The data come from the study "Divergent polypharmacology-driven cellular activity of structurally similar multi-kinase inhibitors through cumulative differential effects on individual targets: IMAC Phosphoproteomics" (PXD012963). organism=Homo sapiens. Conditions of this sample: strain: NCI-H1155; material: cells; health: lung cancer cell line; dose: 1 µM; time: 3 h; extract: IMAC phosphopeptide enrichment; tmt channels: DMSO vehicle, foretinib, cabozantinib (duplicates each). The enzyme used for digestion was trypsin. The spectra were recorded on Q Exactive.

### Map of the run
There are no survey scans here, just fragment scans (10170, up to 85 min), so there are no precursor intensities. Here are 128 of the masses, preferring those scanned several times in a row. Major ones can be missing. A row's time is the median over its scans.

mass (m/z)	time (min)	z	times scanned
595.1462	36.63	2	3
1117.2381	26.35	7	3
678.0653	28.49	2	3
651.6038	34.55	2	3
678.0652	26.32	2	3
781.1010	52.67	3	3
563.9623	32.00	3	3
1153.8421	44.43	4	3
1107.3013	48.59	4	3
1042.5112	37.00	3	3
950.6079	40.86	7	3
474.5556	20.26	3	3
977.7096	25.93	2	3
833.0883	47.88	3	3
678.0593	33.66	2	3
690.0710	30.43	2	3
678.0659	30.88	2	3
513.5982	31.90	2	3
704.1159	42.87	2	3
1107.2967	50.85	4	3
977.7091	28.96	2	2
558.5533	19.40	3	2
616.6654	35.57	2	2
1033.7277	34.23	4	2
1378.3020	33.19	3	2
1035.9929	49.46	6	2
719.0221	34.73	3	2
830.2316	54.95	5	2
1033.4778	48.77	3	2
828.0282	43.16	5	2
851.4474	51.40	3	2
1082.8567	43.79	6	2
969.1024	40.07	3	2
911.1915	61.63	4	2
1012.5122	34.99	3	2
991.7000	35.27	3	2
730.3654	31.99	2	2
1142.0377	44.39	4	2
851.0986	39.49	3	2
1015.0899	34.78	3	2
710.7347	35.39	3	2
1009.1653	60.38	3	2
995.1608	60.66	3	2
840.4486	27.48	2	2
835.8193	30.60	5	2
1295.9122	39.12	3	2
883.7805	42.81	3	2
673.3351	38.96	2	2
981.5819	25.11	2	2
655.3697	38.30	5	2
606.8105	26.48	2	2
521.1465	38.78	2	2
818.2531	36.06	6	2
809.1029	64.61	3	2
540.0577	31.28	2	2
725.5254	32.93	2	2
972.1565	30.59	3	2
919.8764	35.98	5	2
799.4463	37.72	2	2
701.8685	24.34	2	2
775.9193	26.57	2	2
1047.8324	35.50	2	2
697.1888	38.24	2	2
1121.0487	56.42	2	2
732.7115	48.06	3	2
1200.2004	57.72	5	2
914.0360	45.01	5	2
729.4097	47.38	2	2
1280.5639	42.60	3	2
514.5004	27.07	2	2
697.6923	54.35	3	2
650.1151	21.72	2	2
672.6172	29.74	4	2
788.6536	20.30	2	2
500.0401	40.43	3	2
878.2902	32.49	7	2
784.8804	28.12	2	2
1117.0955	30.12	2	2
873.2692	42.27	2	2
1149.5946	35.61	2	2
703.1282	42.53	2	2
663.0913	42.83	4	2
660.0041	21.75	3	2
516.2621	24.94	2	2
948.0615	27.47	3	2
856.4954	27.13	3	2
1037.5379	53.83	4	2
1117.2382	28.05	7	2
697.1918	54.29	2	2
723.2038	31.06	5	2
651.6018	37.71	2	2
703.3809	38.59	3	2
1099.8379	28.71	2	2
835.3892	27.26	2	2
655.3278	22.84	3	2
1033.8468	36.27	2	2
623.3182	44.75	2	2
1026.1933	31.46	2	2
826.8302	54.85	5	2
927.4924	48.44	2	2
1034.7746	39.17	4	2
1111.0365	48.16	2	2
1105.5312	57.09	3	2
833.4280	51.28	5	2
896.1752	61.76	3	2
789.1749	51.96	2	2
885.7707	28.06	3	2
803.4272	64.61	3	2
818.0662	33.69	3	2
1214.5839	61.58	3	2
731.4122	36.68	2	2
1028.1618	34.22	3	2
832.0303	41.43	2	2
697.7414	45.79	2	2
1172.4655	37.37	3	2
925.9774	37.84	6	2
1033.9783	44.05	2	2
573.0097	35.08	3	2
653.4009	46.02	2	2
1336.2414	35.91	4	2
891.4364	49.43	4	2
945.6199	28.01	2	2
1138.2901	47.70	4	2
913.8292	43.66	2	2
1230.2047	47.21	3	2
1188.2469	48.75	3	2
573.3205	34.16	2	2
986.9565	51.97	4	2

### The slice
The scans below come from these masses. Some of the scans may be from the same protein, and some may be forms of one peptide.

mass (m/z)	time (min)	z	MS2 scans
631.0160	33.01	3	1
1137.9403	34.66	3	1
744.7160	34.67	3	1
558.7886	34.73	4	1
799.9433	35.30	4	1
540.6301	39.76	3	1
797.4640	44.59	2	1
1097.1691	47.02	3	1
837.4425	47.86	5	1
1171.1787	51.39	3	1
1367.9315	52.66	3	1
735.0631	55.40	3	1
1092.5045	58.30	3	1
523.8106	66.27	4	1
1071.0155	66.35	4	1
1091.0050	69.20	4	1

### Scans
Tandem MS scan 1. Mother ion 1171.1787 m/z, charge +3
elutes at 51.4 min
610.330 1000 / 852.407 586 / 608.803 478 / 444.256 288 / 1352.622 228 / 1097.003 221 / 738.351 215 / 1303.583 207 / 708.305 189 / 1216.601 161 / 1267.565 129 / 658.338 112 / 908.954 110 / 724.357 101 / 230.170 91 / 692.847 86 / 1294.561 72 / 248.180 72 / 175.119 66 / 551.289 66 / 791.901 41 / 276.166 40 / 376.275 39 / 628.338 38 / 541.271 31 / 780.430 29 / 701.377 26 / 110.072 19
Peak assignments: y1 +R at 175.12; y2 +T at 276.17; y4 +PA at 444.26; y6 +PS(ph) at 708.31; b4 at 701.38; b8^2+ at 551.29; b9 +D at 1216.60; b9^2+ at 608.80; b10^2+ +V at 658.34; b11^2+ +C(cam) at 738.35; b13^2+ +ID at 852.41; b14^2+ +L at 908.95; b17^2+ +TC(cam)D at 1097.00; y6-H3PO4 at 610.33; y8-H3PO4 at 780.43; b21-H3PO4^2+ at 1267.57; b23-H3PO4^2+ at 1352.62; tag ion at 230.17
Proposed peptide: (tmt)-GREETVAEDVC(cam)IDLTC(cam)DSGS(ph)QAVPS(ph)PATR as its M+2 isotope
Reliability: 50%
Other contenders: (tmt)-GREETVAEDVC(cam)IDLTC(cam)DS(ph)GSQAVPS(ph)PATR as its M+2 isotope 35%
Positional isomers that this scan does not fully resolve.
Protein: TP53-binding protein 1 (TP53BP1, Q12888)

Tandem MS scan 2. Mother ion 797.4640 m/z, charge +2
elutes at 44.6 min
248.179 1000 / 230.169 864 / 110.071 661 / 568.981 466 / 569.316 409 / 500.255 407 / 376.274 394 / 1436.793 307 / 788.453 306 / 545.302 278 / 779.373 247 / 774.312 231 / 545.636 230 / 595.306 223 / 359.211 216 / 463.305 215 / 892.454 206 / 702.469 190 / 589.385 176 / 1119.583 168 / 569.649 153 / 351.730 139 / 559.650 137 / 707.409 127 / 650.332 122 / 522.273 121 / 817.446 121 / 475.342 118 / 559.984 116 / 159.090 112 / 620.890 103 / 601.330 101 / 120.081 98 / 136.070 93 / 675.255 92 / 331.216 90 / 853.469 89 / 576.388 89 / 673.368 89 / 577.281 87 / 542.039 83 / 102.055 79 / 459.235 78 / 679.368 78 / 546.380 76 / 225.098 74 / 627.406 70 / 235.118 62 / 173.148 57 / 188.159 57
Peak assignments: y1 +K(tmt) at 376.27; y2 +V at 475.34; y3 +N at 589.39; y4 +L at 702.47; b1 +(tmt)-E at 359.21; b2 +Y at 522.27; b3 +Q at 650.33; b4 +E at 779.37; b5 +L at 892.45; b7 +LN at 1119.58; a1 at 331.22; precursor-H2O^2+ at 788.45; imm. E at 102.06; tag ion at 230.17
Proposed peptide: (tmt)-EYQELLNVK(tmt)
Reliability: 99%
Protein: Peripherin (PRPH, P41219)

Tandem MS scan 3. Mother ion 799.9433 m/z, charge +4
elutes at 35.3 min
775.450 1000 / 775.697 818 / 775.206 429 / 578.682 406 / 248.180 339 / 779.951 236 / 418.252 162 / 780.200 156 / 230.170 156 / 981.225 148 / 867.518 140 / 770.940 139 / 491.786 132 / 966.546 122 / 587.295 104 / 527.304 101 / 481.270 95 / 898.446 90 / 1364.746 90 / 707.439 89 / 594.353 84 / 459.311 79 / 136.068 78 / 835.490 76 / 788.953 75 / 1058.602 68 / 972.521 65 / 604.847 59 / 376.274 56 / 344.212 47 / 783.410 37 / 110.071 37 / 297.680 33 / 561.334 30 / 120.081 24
Peak assignments: y1 +K(tmt) at 376.27; b1 +(tmt)-N at 344.21; b2 +H at 481.27; b3 +I at 594.35; b3^2+ at 297.68; b4 +L at 707.44; precursor-H3PO4^4+ at 775.45; imm. H at 110.07; imm. F at 120.08; tag ion at 230.17; precursor-H3PO4^4+ isotope at 775.70
Proposed peptide: (tmt)-NHILFY(ph)FDIVFTTIFTIEIALK(tmt)
Reliability: 30%
Other contenders: (tmt)-NHILFYFDIVFTTIFT(ph)IEIALK(tmt) 10%; (tmt)-NHILFYFDIVFTT(ph)IFTIEIALK(tmt) 10%; (tmt)-NHILFYFDIVFT(ph)TIFTIEIALK(tmt) 10%; something else 40%
Positional isomers that this scan does not fully resolve.
Protein: Voltage-dependent L-type calcium channel subunit alpha-1C (CACNA1C, Q13936), if the peptide is right

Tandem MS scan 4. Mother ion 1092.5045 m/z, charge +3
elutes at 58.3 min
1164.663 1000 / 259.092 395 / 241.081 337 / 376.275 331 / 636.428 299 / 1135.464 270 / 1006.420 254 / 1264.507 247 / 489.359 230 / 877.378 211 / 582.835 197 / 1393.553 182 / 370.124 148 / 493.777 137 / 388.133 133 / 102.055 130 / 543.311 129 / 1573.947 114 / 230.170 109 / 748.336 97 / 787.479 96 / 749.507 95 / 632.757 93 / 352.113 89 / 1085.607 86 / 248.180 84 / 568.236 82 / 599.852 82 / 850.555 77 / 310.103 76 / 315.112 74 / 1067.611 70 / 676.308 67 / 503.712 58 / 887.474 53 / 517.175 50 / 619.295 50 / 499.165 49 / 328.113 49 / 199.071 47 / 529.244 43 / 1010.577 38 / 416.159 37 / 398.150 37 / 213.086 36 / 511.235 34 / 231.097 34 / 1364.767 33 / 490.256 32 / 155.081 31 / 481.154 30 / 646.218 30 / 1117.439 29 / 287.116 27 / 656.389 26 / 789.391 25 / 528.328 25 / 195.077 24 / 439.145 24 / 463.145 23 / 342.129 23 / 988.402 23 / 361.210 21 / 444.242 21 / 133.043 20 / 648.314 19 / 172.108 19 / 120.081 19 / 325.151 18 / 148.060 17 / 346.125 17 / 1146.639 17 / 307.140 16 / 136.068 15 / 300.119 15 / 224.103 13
Peak assignments: y1 +K(tmt) at 376.28; y2 +I at 489.36; y3 +F at 636.43; y4 +L at 749.51; y5 +T at 850.56; y7 +GC(cam) at 1067.61; y8 +P at 1164.66; y8^2+ at 582.84; y10 +SL at 1364.77; b1 +(tmt)-M at 361.21; b2 +E at 490.26; b3 +E at 619.30; b4 +E at 748.34; b5 +E at 877.38; b6 +E at 1006.42; b7 +E at 1135.46; b8 +E at 1264.51; b9 +E at 1393.55; b6-H2O at 988.40; int PG at 155.08; int EE-CO at 231.10; int EE-H2O at 241.08; int EE at 259.09; int PGC(cam) at 315.11; int EES-H2O at 328.11; int EES at 346.13; int EEE-H2O at 370.12; int EEE at 388.13; int PGC(cam)T at 416.16; int EEEE at 517.18; int PGC(cam)TL at 529.24; int PGC(cam)TLF at 676.31; imm. E at 102.06; imm. F at 120.08; imm. C(cam) at 133.04; tag ion at 230.17
Proposed peptide: (tmt)-MEEEEEEEEEEEESLPGC(cam)TLFIK(tmt) as its M+2 isotope
Reliability: 99%
Protein: Probable RNA-binding protein 19 (RBM19, Q9Y4C8)

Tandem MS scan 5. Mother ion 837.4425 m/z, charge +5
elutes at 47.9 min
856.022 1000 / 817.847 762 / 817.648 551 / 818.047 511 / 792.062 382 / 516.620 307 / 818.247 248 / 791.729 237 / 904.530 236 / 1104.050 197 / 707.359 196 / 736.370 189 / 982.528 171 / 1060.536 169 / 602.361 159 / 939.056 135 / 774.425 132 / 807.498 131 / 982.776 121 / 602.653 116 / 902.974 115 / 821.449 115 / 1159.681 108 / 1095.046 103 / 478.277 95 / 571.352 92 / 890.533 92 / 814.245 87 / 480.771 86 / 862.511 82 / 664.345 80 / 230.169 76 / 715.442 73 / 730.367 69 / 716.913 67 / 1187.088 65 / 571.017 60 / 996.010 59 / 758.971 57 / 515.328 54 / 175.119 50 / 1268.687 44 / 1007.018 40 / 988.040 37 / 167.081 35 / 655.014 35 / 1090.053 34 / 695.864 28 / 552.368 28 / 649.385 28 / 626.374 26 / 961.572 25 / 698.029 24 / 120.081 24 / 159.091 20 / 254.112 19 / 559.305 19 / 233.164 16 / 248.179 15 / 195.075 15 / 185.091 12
Peak assignments: y1 +R at 175.12; y5 at 515.33; y6 +S at 602.36; y7 +I at 715.44; y8 +F at 862.51; y9 +V at 961.57; y11 +PT at 1159.68; y12^2+ +K(tmt) at 758.97; y13^2+ +P at 807.50; y14^2+ +P at 856.02; y14^3+ at 571.02; y16^2+ +PS(ph) at 988.04; b4^2+ at 480.77; b6^2+ +K(tmt)D at 716.91; b6^3+ at 478.28; b7^2+ +D at 774.43; b7^3+ at 516.62; b8^3+ +Q at 559.31; b9^2+ +E at 902.97; b10^2+ +W at 996.01; b10^3+ at 664.35; b11^2+ +E at 1060.54; b11^3+ at 707.36; b12^2+ +S at 1104.05; b12^3+ at 736.37; y15-H3PO4^2+ at 890.53; y16-H3PO4^2+ at 939.06; y21-H3PO4^2+ at 1268.69; b12-H2O^2+ at 1095.05; b14-H3PO4^2+ at 1187.09; int SP-H2O at 167.08; int SP at 185.09; int PPK(tmt) at 552.37; imm. F at 120.08; imm. W at 159.09; tag ion at 230.17; y14^3+ isotope at 571.35
Proposed peptide: (tmt)-EEK(tmt)DK(tmt)DDQEWESPS(ph)PPK(tmt)PTVFISGVIAR as its M+2 isotope
Reliability: 98%
Protein: Death-associated protein 1 (DAP, P51397)

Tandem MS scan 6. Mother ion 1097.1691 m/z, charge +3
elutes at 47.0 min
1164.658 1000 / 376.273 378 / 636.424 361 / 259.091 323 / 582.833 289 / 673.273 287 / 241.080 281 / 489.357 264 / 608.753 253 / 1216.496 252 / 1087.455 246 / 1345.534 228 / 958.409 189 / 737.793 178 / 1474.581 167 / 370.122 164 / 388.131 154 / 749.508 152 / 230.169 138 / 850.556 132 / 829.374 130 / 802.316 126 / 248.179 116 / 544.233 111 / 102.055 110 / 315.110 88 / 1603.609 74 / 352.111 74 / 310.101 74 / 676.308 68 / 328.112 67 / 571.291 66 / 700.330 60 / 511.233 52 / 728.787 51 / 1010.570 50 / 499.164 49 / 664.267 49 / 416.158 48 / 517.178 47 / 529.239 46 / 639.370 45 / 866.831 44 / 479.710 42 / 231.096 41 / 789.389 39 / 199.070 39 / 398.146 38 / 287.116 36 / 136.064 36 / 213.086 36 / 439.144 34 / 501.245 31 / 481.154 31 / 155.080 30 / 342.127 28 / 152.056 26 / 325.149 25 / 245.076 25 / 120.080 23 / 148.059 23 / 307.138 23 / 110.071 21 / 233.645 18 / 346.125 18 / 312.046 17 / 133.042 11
Peak assignments: y1 +K(tmt) at 376.27; y2 +I at 489.36; y3 +F at 636.42; y4 +L at 749.51; y5 +T at 850.56; y8 +PGC(cam) at 1164.66; y8^2+ at 582.83; y9^2+ +L at 639.37; b3-CH4SO at 571.29; b4-CH4SO at 700.33; b5-CH4SO at 829.37; b6-CH4SO at 958.41; b7-CH4SO at 1087.46; b8-CH4SO at 1216.50; b9-CH4SO at 1345.53; b10-CH4SO at 1474.58; int PGC(cam) at 315.11; int EES-H2O at 328.11; int EES at 346.13; int EEE-H2O at 370.12; int EEE at 388.13; int PGC(cam)T at 416.16; int EEEE at 517.18; int PGC(cam)TL at 529.24; int PGC(cam)TLF at 676.31; imm. E at 102.06; imm. F at 120.08; imm. C(cam) at 133.04; tag ion at 230.17
Proposed peptide: (tmt)-M(ox)EEEEEEEEEEEESLPGC(cam)TLFIK(tmt)
Reliability: 90%
Protein: Probable RNA-binding protein 19 (RBM19, Q9Y4C8)

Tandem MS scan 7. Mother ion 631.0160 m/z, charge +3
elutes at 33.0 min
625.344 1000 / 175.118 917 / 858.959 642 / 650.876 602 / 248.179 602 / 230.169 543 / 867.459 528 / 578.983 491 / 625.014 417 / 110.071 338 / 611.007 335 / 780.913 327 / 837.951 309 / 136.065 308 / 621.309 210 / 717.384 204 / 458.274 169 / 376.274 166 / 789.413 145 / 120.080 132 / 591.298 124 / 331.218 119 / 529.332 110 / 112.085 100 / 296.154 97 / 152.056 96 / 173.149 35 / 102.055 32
Peak assignments: y1 +R at 175.12; y2 +R at 331.22; y4 +ME at 591.30; y4^2+ at 296.15; y9^2+ at 717.38; b2 +(tmt)-ID at 458.27; b5^2+ +K(tmt)LE at 529.33; b7^2+ +QD at 650.88; b9^2+ +ME at 780.91; b10^2+ +R at 858.96; precursor-H2O^3+ at 625.01; precursor-NH3^3+ at 625.34; imm. E at 102.06; imm. R-NH3 at 112.09; tag ion at 230.17
Proposed peptide: (tmt)-IDK(tmt)LEQDMERR
Reliability: 95%
Protein: Zinc finger CCCH domain-containing protein 15 (ZC3H15, Q8WU90)

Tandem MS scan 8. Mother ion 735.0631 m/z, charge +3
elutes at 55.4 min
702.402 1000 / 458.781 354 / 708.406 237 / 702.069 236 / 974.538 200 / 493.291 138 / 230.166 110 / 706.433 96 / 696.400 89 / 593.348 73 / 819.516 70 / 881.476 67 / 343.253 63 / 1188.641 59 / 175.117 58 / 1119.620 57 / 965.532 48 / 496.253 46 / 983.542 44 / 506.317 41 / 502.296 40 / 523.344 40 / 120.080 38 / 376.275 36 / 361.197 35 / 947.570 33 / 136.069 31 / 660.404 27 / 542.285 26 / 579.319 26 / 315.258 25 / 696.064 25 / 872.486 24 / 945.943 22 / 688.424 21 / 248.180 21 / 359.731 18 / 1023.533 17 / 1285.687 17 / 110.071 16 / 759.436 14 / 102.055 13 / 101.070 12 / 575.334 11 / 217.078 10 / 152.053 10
Peak assignments: y1 +R at 175.12; y2 +W at 361.20; y3^2+ +K(tmt) at 359.73; y5^2+ +PT at 458.78; y6^2+ +S(ph) at 542.29; b1 +(tmt)-L at 343.25; b2 +Y at 506.32; b3 +S at 593.35; b4 +I at 706.43; b5 +L at 819.52; b6 +Q at 947.57; b8 +GD at 1119.62; y6-H3PO4^2+ at 493.29; y8-H3PO4^2+ at 579.32; y13-H3PO4^2+ at 881.48; b3-H2O at 575.33; b4-H2O at 688.42; b9-H3PO4 at 1188.64; b10-H3PO4 at 1285.69; a1 at 315.26; precursor-H3PO4^3+ at 702.07; imm. Q at 101.07; precursor-H3PO4^3+ isotope at 702.40
Proposed peptide: (tmt)-LYSILQGDS(ph)PTK(tmt)WR as its M+1 isotope
Reliability: 95%
Other contenders: (tmt)-LYSILQGDSPT(ph)K(tmt)WR as its M+1 isotope 5%
Positional isomers that this scan does not fully resolve.
Protein: U2 snRNP-associated SURP motif-containing protein (U2SURP, O15042)

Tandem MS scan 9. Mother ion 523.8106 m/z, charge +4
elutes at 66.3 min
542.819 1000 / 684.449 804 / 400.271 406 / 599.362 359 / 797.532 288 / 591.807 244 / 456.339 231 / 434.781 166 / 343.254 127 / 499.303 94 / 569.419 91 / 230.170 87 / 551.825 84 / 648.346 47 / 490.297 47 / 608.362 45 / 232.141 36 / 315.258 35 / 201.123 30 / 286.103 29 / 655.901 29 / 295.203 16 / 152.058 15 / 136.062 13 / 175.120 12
Peak assignments: y1 +R at 175.12; y2 +G at 232.14; y3^2+ +K(tmt) at 295.20; y5^2+ +PI at 400.27; y8^2+ +SES(ph) at 591.81; y9^2+ +I at 648.35; b1 +(tmt)-I at 343.25; b2 +I at 456.34; b3 +L at 569.42; b4 +D at 684.45; b5 +L at 797.53; y6-H3PO4^2+ at 434.78; y7-H3PO4^2+ at 499.30; y8-H3PO4^2+ at 542.82; y9-H3PO4^2+ at 599.36; y10-H3PO4^2+ at 655.90; a1 at 315.26; int IS at 201.12; tag ion at 230.17
Proposed peptide: (tmt)-IILDLISES(ph)PIK(tmt)GR
Reliability: 99%
Protein: Heterogeneous nuclear ribonucleoprotein K (HNRNPK, P61978)

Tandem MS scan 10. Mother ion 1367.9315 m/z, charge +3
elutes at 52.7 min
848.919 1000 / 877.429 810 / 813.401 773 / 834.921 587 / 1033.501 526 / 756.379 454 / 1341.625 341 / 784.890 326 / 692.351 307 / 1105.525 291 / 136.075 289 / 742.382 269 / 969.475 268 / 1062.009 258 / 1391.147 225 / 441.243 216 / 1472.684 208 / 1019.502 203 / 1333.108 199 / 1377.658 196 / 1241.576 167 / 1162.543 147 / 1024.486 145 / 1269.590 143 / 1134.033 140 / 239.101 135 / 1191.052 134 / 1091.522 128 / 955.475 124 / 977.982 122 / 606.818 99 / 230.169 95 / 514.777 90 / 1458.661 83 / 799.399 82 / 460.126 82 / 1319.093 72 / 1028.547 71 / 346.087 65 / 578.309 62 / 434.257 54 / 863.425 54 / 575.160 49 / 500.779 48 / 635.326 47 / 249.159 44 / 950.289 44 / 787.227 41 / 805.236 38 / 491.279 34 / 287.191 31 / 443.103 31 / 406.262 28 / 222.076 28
Peak assignments: y2 +YG at 239.10; b1 +(tmt)-G at 287.19; b2 +F at 434.26; b3 +G at 491.28; b4 +S at 578.31; b6^2+ +FR at 441.24; b7 +F at 1028.55; b7^2+ at 514.78; b9^2+ +PS at 606.82; b10^2+ +G at 635.33; b11^2+ +N at 692.35; b12^2+ +Q at 756.38; b13^2+ +G at 784.89; b14^2+ +G at 813.40; b15^2+ +A at 848.92; b16^2+ +G at 877.43; b18^2+ +PS at 969.48; b19^2+ +Q at 1033.50; b20^2+ +G at 1062.01; b21^2+ +S at 1105.53; b22^2+ +G at 1134.03; b23^2+ +G at 1162.54; b24^2+ +G at 1191.05; b25^2+ +T at 1241.58; b19-H2O^2+ at 1024.49; b28-H2O^2+ at 1333.11; a2 at 406.26; int DDD at 346.09; int DNDD at 460.13; imm. Y at 136.08; tag ion at 230.17
Proposed peptide: (tmt)-GFGSFRFPSGNQGGAGPSQGSGGGTGGSVYTEDNDDDLYG as its M+1 isotope
Reliability: 60%
Other contenders: (tmt)-GFGSFRFPSGNQGGAGPSQGSGGGTGGSVYTEDN(deam)DDDLYG 35%
Deamidation and a 13C precursor both add about 1 Da.
Protein: Transitional endoplasmic reticulum ATPase (VCP, P55072)

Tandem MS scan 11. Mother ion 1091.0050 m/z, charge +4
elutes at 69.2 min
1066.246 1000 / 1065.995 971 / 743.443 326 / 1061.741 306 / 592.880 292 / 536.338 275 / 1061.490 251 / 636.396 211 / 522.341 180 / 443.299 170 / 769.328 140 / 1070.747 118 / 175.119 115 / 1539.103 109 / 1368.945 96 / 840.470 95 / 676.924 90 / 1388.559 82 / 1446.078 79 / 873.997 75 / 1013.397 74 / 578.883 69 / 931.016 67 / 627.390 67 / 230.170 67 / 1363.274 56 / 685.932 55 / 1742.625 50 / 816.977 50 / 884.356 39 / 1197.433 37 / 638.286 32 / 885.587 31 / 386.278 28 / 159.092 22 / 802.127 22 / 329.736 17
Peak assignments: y1 +R at 175.12; y5 at 638.29; y6 +M at 769.33; y7 +D at 884.36; y8 +E at 1013.40; b2^2+ +(tmt)-AK(tmt) at 329.74; b3^2+ +L at 386.28; b4 +N at 885.59; b4^2+ at 443.30; b5^2+ +W at 536.34; b6^2+ +L at 592.88; b7^2+ +S at 636.40; b8^2+ +V at 685.93; b9^2+ +D at 743.44; b10^2+ +F at 816.98; b11^2+ +N at 874.00; b12^2+ +N at 931.02; b14^3+ +WK(tmt) at 802.13; b15^3+ +D at 840.47; y14-H3PO4 at 1742.63; y20-H3PO4^2+ at 1388.56; y21-H3PO4^2+ at 1446.08; b7-H2O^2+ at 627.39; b8-H2O^2+ at 676.92; imm. W at 159.09; tag ion at 230.17
Proposed peptide: (tmt)-AK(tmt)LNWLSVDFNNWK(tmt)DWEDDS(ph)DEDMSNFDR as its M+2 isotope
Reliability: 98%
Protein: Prostaglandin E synthase 3 (PTGES3, Q15185)

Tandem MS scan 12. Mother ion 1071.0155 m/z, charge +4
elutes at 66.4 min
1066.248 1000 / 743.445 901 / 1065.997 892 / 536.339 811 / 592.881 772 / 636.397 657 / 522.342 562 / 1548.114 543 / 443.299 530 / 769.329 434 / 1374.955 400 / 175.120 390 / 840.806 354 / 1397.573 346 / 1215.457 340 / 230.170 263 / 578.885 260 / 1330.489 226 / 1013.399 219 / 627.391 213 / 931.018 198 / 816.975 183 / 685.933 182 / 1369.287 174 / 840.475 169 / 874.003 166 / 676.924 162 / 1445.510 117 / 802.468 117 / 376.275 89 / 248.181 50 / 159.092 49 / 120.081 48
Peak assignments: y1 +R at 175.12; y6 at 769.33; y8 +ED at 1013.40; y10 +SD at 1215.46; y11 +D at 1330.49; y12 +D at 1445.51; y20^2+ at 1397.57; b4^2+ at 443.30; b5^2+ +W at 536.34; b6^2+ +L at 592.88; b7^2+ +S at 636.40; b8^2+ +V at 685.93; b9^2+ +D at 743.45; b10^2+ +F at 816.98; b11^2+ +N at 874.00; b12^2+ +N at 931.02; b15^3+ +WK(tmt)D at 840.48; b7-H2O^2+ at 627.39; b8-H2O^2+ at 676.92; precursor-H2O^4+ at 1066.00; precursor-NH3^4+ at 1066.25; imm. F at 120.08; imm. W at 159.09; tag ion at 230.17; b15^3+ isotope at 840.81
Proposed peptide: (tmt)-AK(tmt)LNWLSVDFNNWK(tmt)DWEDDSDEDMSNFDR as its M+2 isotope
Reliability: 98%
Protein: Prostaglandin E synthase 3 (PTGES3, Q15185)

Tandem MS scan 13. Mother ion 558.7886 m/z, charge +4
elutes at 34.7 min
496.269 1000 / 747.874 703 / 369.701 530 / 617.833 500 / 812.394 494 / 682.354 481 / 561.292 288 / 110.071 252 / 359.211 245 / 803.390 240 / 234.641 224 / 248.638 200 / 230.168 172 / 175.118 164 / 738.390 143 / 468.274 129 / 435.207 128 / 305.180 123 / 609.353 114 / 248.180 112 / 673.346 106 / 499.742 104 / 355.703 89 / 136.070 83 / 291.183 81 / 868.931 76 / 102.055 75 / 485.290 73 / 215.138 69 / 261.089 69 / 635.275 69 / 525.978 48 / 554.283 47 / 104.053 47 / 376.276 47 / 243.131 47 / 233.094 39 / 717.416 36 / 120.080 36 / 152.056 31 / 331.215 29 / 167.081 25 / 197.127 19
Peak assignments: y1 +R at 175.12; y5 at 635.28; y7^2+ +EK(tmt) at 561.29; y8^2+ +L at 617.83; y9^2+ +E at 682.35; y10^2+ +M at 747.87; y11^2+ +E at 812.39; y12^2+ +L at 868.93; b1 +(tmt)-E at 359.21; b2 +H at 496.27; b2^2+ at 248.64; b3 +L at 609.35; b3^2+ at 305.18; b4 +E at 738.39; b4^2+ at 369.70; b6^2+ +ME at 499.74; y9-H2O^2+ at 673.35; y11-H2O^2+ at 803.39; a1 at 331.22; a2 at 468.27; precursor-H2O^4+ at 554.28; int LE-CO at 215.14; int EM-CO at 233.09; int LE at 243.13; int EM at 261.09; imm. E at 102.06; imm. M at 104.05; imm. H at 110.07; tag ion at 230.17
Proposed peptide: (tmt)-EHLEMELEK(tmt)AEMER
Reliability: 99%
Protein: Kinectin (KTN1, Q86UP2)

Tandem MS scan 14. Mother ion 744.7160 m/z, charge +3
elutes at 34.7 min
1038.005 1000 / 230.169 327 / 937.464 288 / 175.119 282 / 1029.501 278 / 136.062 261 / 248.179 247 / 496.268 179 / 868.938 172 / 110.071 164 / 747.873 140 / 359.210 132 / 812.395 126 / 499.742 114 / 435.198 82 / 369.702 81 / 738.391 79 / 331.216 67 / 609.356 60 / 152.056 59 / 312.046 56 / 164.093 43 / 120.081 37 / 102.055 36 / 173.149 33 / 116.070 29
Same neutral mass as scan 13, at another charge and at about the same time. Shared peaks include that scan's b3, b4, b4^2+, b6^2+, y1, y10^2+, y11^2+ and y12^2+.
Peak assignments: y1 +R at 175.12; y3 +ME at 435.20; y10^2+ at 747.87; y11^2+ +E at 812.40; y12^2+ +L at 868.94; y13^2+ +H at 937.46; b1 +(tmt)-E at 359.21; b2 +H at 496.27; b3 +L at 609.36; b4 +E at 738.39; b4^2+ at 369.70; b6^2+ +ME at 499.74; b13^2+ at 1029.50; a1 at 331.22; imm. E at 102.06; imm. H at 110.07; tag ion at 230.17
Proposed peptide: (tmt)-EHLEMELEK(tmt)AEMER
Reliability: 99%
Protein: Kinectin (KTN1, Q86UP2)

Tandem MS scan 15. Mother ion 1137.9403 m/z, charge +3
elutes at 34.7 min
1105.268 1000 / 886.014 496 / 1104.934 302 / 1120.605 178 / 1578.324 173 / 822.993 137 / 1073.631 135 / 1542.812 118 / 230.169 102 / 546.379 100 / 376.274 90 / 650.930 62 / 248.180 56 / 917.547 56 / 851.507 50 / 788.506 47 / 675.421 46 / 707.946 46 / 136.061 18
Peak assignments: y1 +K(tmt) at 376.27; y3 +GL at 546.38; y4 +E at 675.42; y5 +L at 788.51; y6 +E at 917.55; y8 +GV at 1073.63; y12 at 1542.81; b5^2+ at 650.93; b6^2+ +N at 707.95; b8^2+ +TE at 822.99; b9^2+ +G at 851.51; b10-H3PO4^2+ at 886.01; b14-H3PO4^2+ at 1120.61; tag ion at 230.17
Proposed peptide: (tmt)-K(tmt)IK(tmt)NENTEGS(ph)PQEDGVELEGLK(tmt) as its M+1 isotope
Reliability: 99%
Protein: DNA topoisomerase 2-alpha (TOP2A, P11388)

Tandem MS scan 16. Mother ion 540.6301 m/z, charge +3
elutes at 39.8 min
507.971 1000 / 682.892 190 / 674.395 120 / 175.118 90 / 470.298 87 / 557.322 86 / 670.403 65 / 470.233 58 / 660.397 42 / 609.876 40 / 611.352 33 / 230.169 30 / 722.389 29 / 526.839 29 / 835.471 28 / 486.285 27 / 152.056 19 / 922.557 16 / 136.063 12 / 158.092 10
Peak assignments: y1 +R at 175.12; b4 at 486.29; b5 +A at 557.32; b6 +L at 670.40; b8^2+ +LR at 470.30; b9^2+ +L at 526.84; y1-NH3 at 158.09; y4-H3PO4 at 470.23; y12-H3PO4^2+ at 611.35; b8-NH3 at 922.56; b11-H3PO4^2+ at 609.88; b12-H3PO4^2+ at 674.40; precursor-H3PO4^3+ at 507.97; tag ion at 230.17
Proposed peptide: (tmt)-AGAGALLRLPS(ph)ER
Reliability: 99%
Protein: Peripherin (PRPH, P41219)

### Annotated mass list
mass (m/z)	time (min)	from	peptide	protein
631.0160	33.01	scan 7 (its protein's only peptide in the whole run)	(tmt)-IDK(tmt)LEQDMERR	ZC3H15 (rests on one peptide)
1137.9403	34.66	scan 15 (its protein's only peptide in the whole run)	(tmt)-K(tmt)IK(tmt)NENTEGS(ph)PQEDGVELEGLK(tmt) as its M+1 isotope	TOP2A (rests on one peptide)
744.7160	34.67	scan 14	(tmt)-EHLEMELEK(tmt)AEMER	KTN1
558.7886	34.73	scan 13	(tmt)-EHLEMELEK(tmt)AEMER	KTN1
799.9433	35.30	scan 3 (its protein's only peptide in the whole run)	(tmt)-NHILFY(ph)FDIVFTTIFTIEIALK(tmt) (only a guess)	CACNA1C, if the peptide is right (rests on one peptide)
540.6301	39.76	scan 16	(tmt)-AGAGALLRLPS(ph)ER	PRPH
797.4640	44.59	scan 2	(tmt)-EYQELLNVK(tmt)	PRPH
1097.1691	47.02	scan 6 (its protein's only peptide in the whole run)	(tmt)-M(ox)EEEEEEEEEEEESLPGC(cam)TLFIK(tmt)	RBM19 (rests on one peptide)
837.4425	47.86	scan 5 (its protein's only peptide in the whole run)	(tmt)-EEK(tmt)DK(tmt)DDQEWESPS(ph)PPK(tmt)PTVFISGVIAR as its M+2 isotope	DAP (rests on one peptide)
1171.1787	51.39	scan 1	(tmt)-GREETVAEDVC(cam)IDLTC(cam)DSGS(ph)QAVPS(ph)PATR as its M+2 isotope (site uncertain)	TP53BP1
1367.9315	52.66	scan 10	(tmt)-GFGSFRFPSGNQGGAGPSQGSGGGTGGSVYTEDNDDDLYG as its M+1 isotope (uncertain)	VCP
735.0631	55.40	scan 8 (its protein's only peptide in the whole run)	(tmt)-LYSILQGDS(ph)PTK(tmt)WR as its M+1 isotope (site uncertain)	U2SURP (rests on one peptide)
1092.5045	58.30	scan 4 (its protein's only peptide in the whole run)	(tmt)-MEEEEEEEEEEEESLPGC(cam)TLFIK(tmt) as its M+2 isotope	RBM19 (rests on one peptide)
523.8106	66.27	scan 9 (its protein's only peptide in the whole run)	(tmt)-IILDLISES(ph)PIK(tmt)GR	HNRNPK (rests on one peptide)
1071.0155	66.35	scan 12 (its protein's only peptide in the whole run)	(tmt)-AK(tmt)LNWLSVDFNNWK(tmt)DWEDDSDEDMSNFDR as its M+2 isotope	PTGES3 (rests on one peptide)
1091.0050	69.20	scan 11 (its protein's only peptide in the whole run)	(tmt)-AK(tmt)LNWLSVDFNNWK(tmt)DWEDDS(ph)DEDMSNFDR as its M+2 isotope	PTGES3 (rests on one peptide)

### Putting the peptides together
- Scans 2 and 16: 2 peptides of Peripherin (PRPH, P41219). These scans cover residues 65-77 and 378-386 of its 470 residues.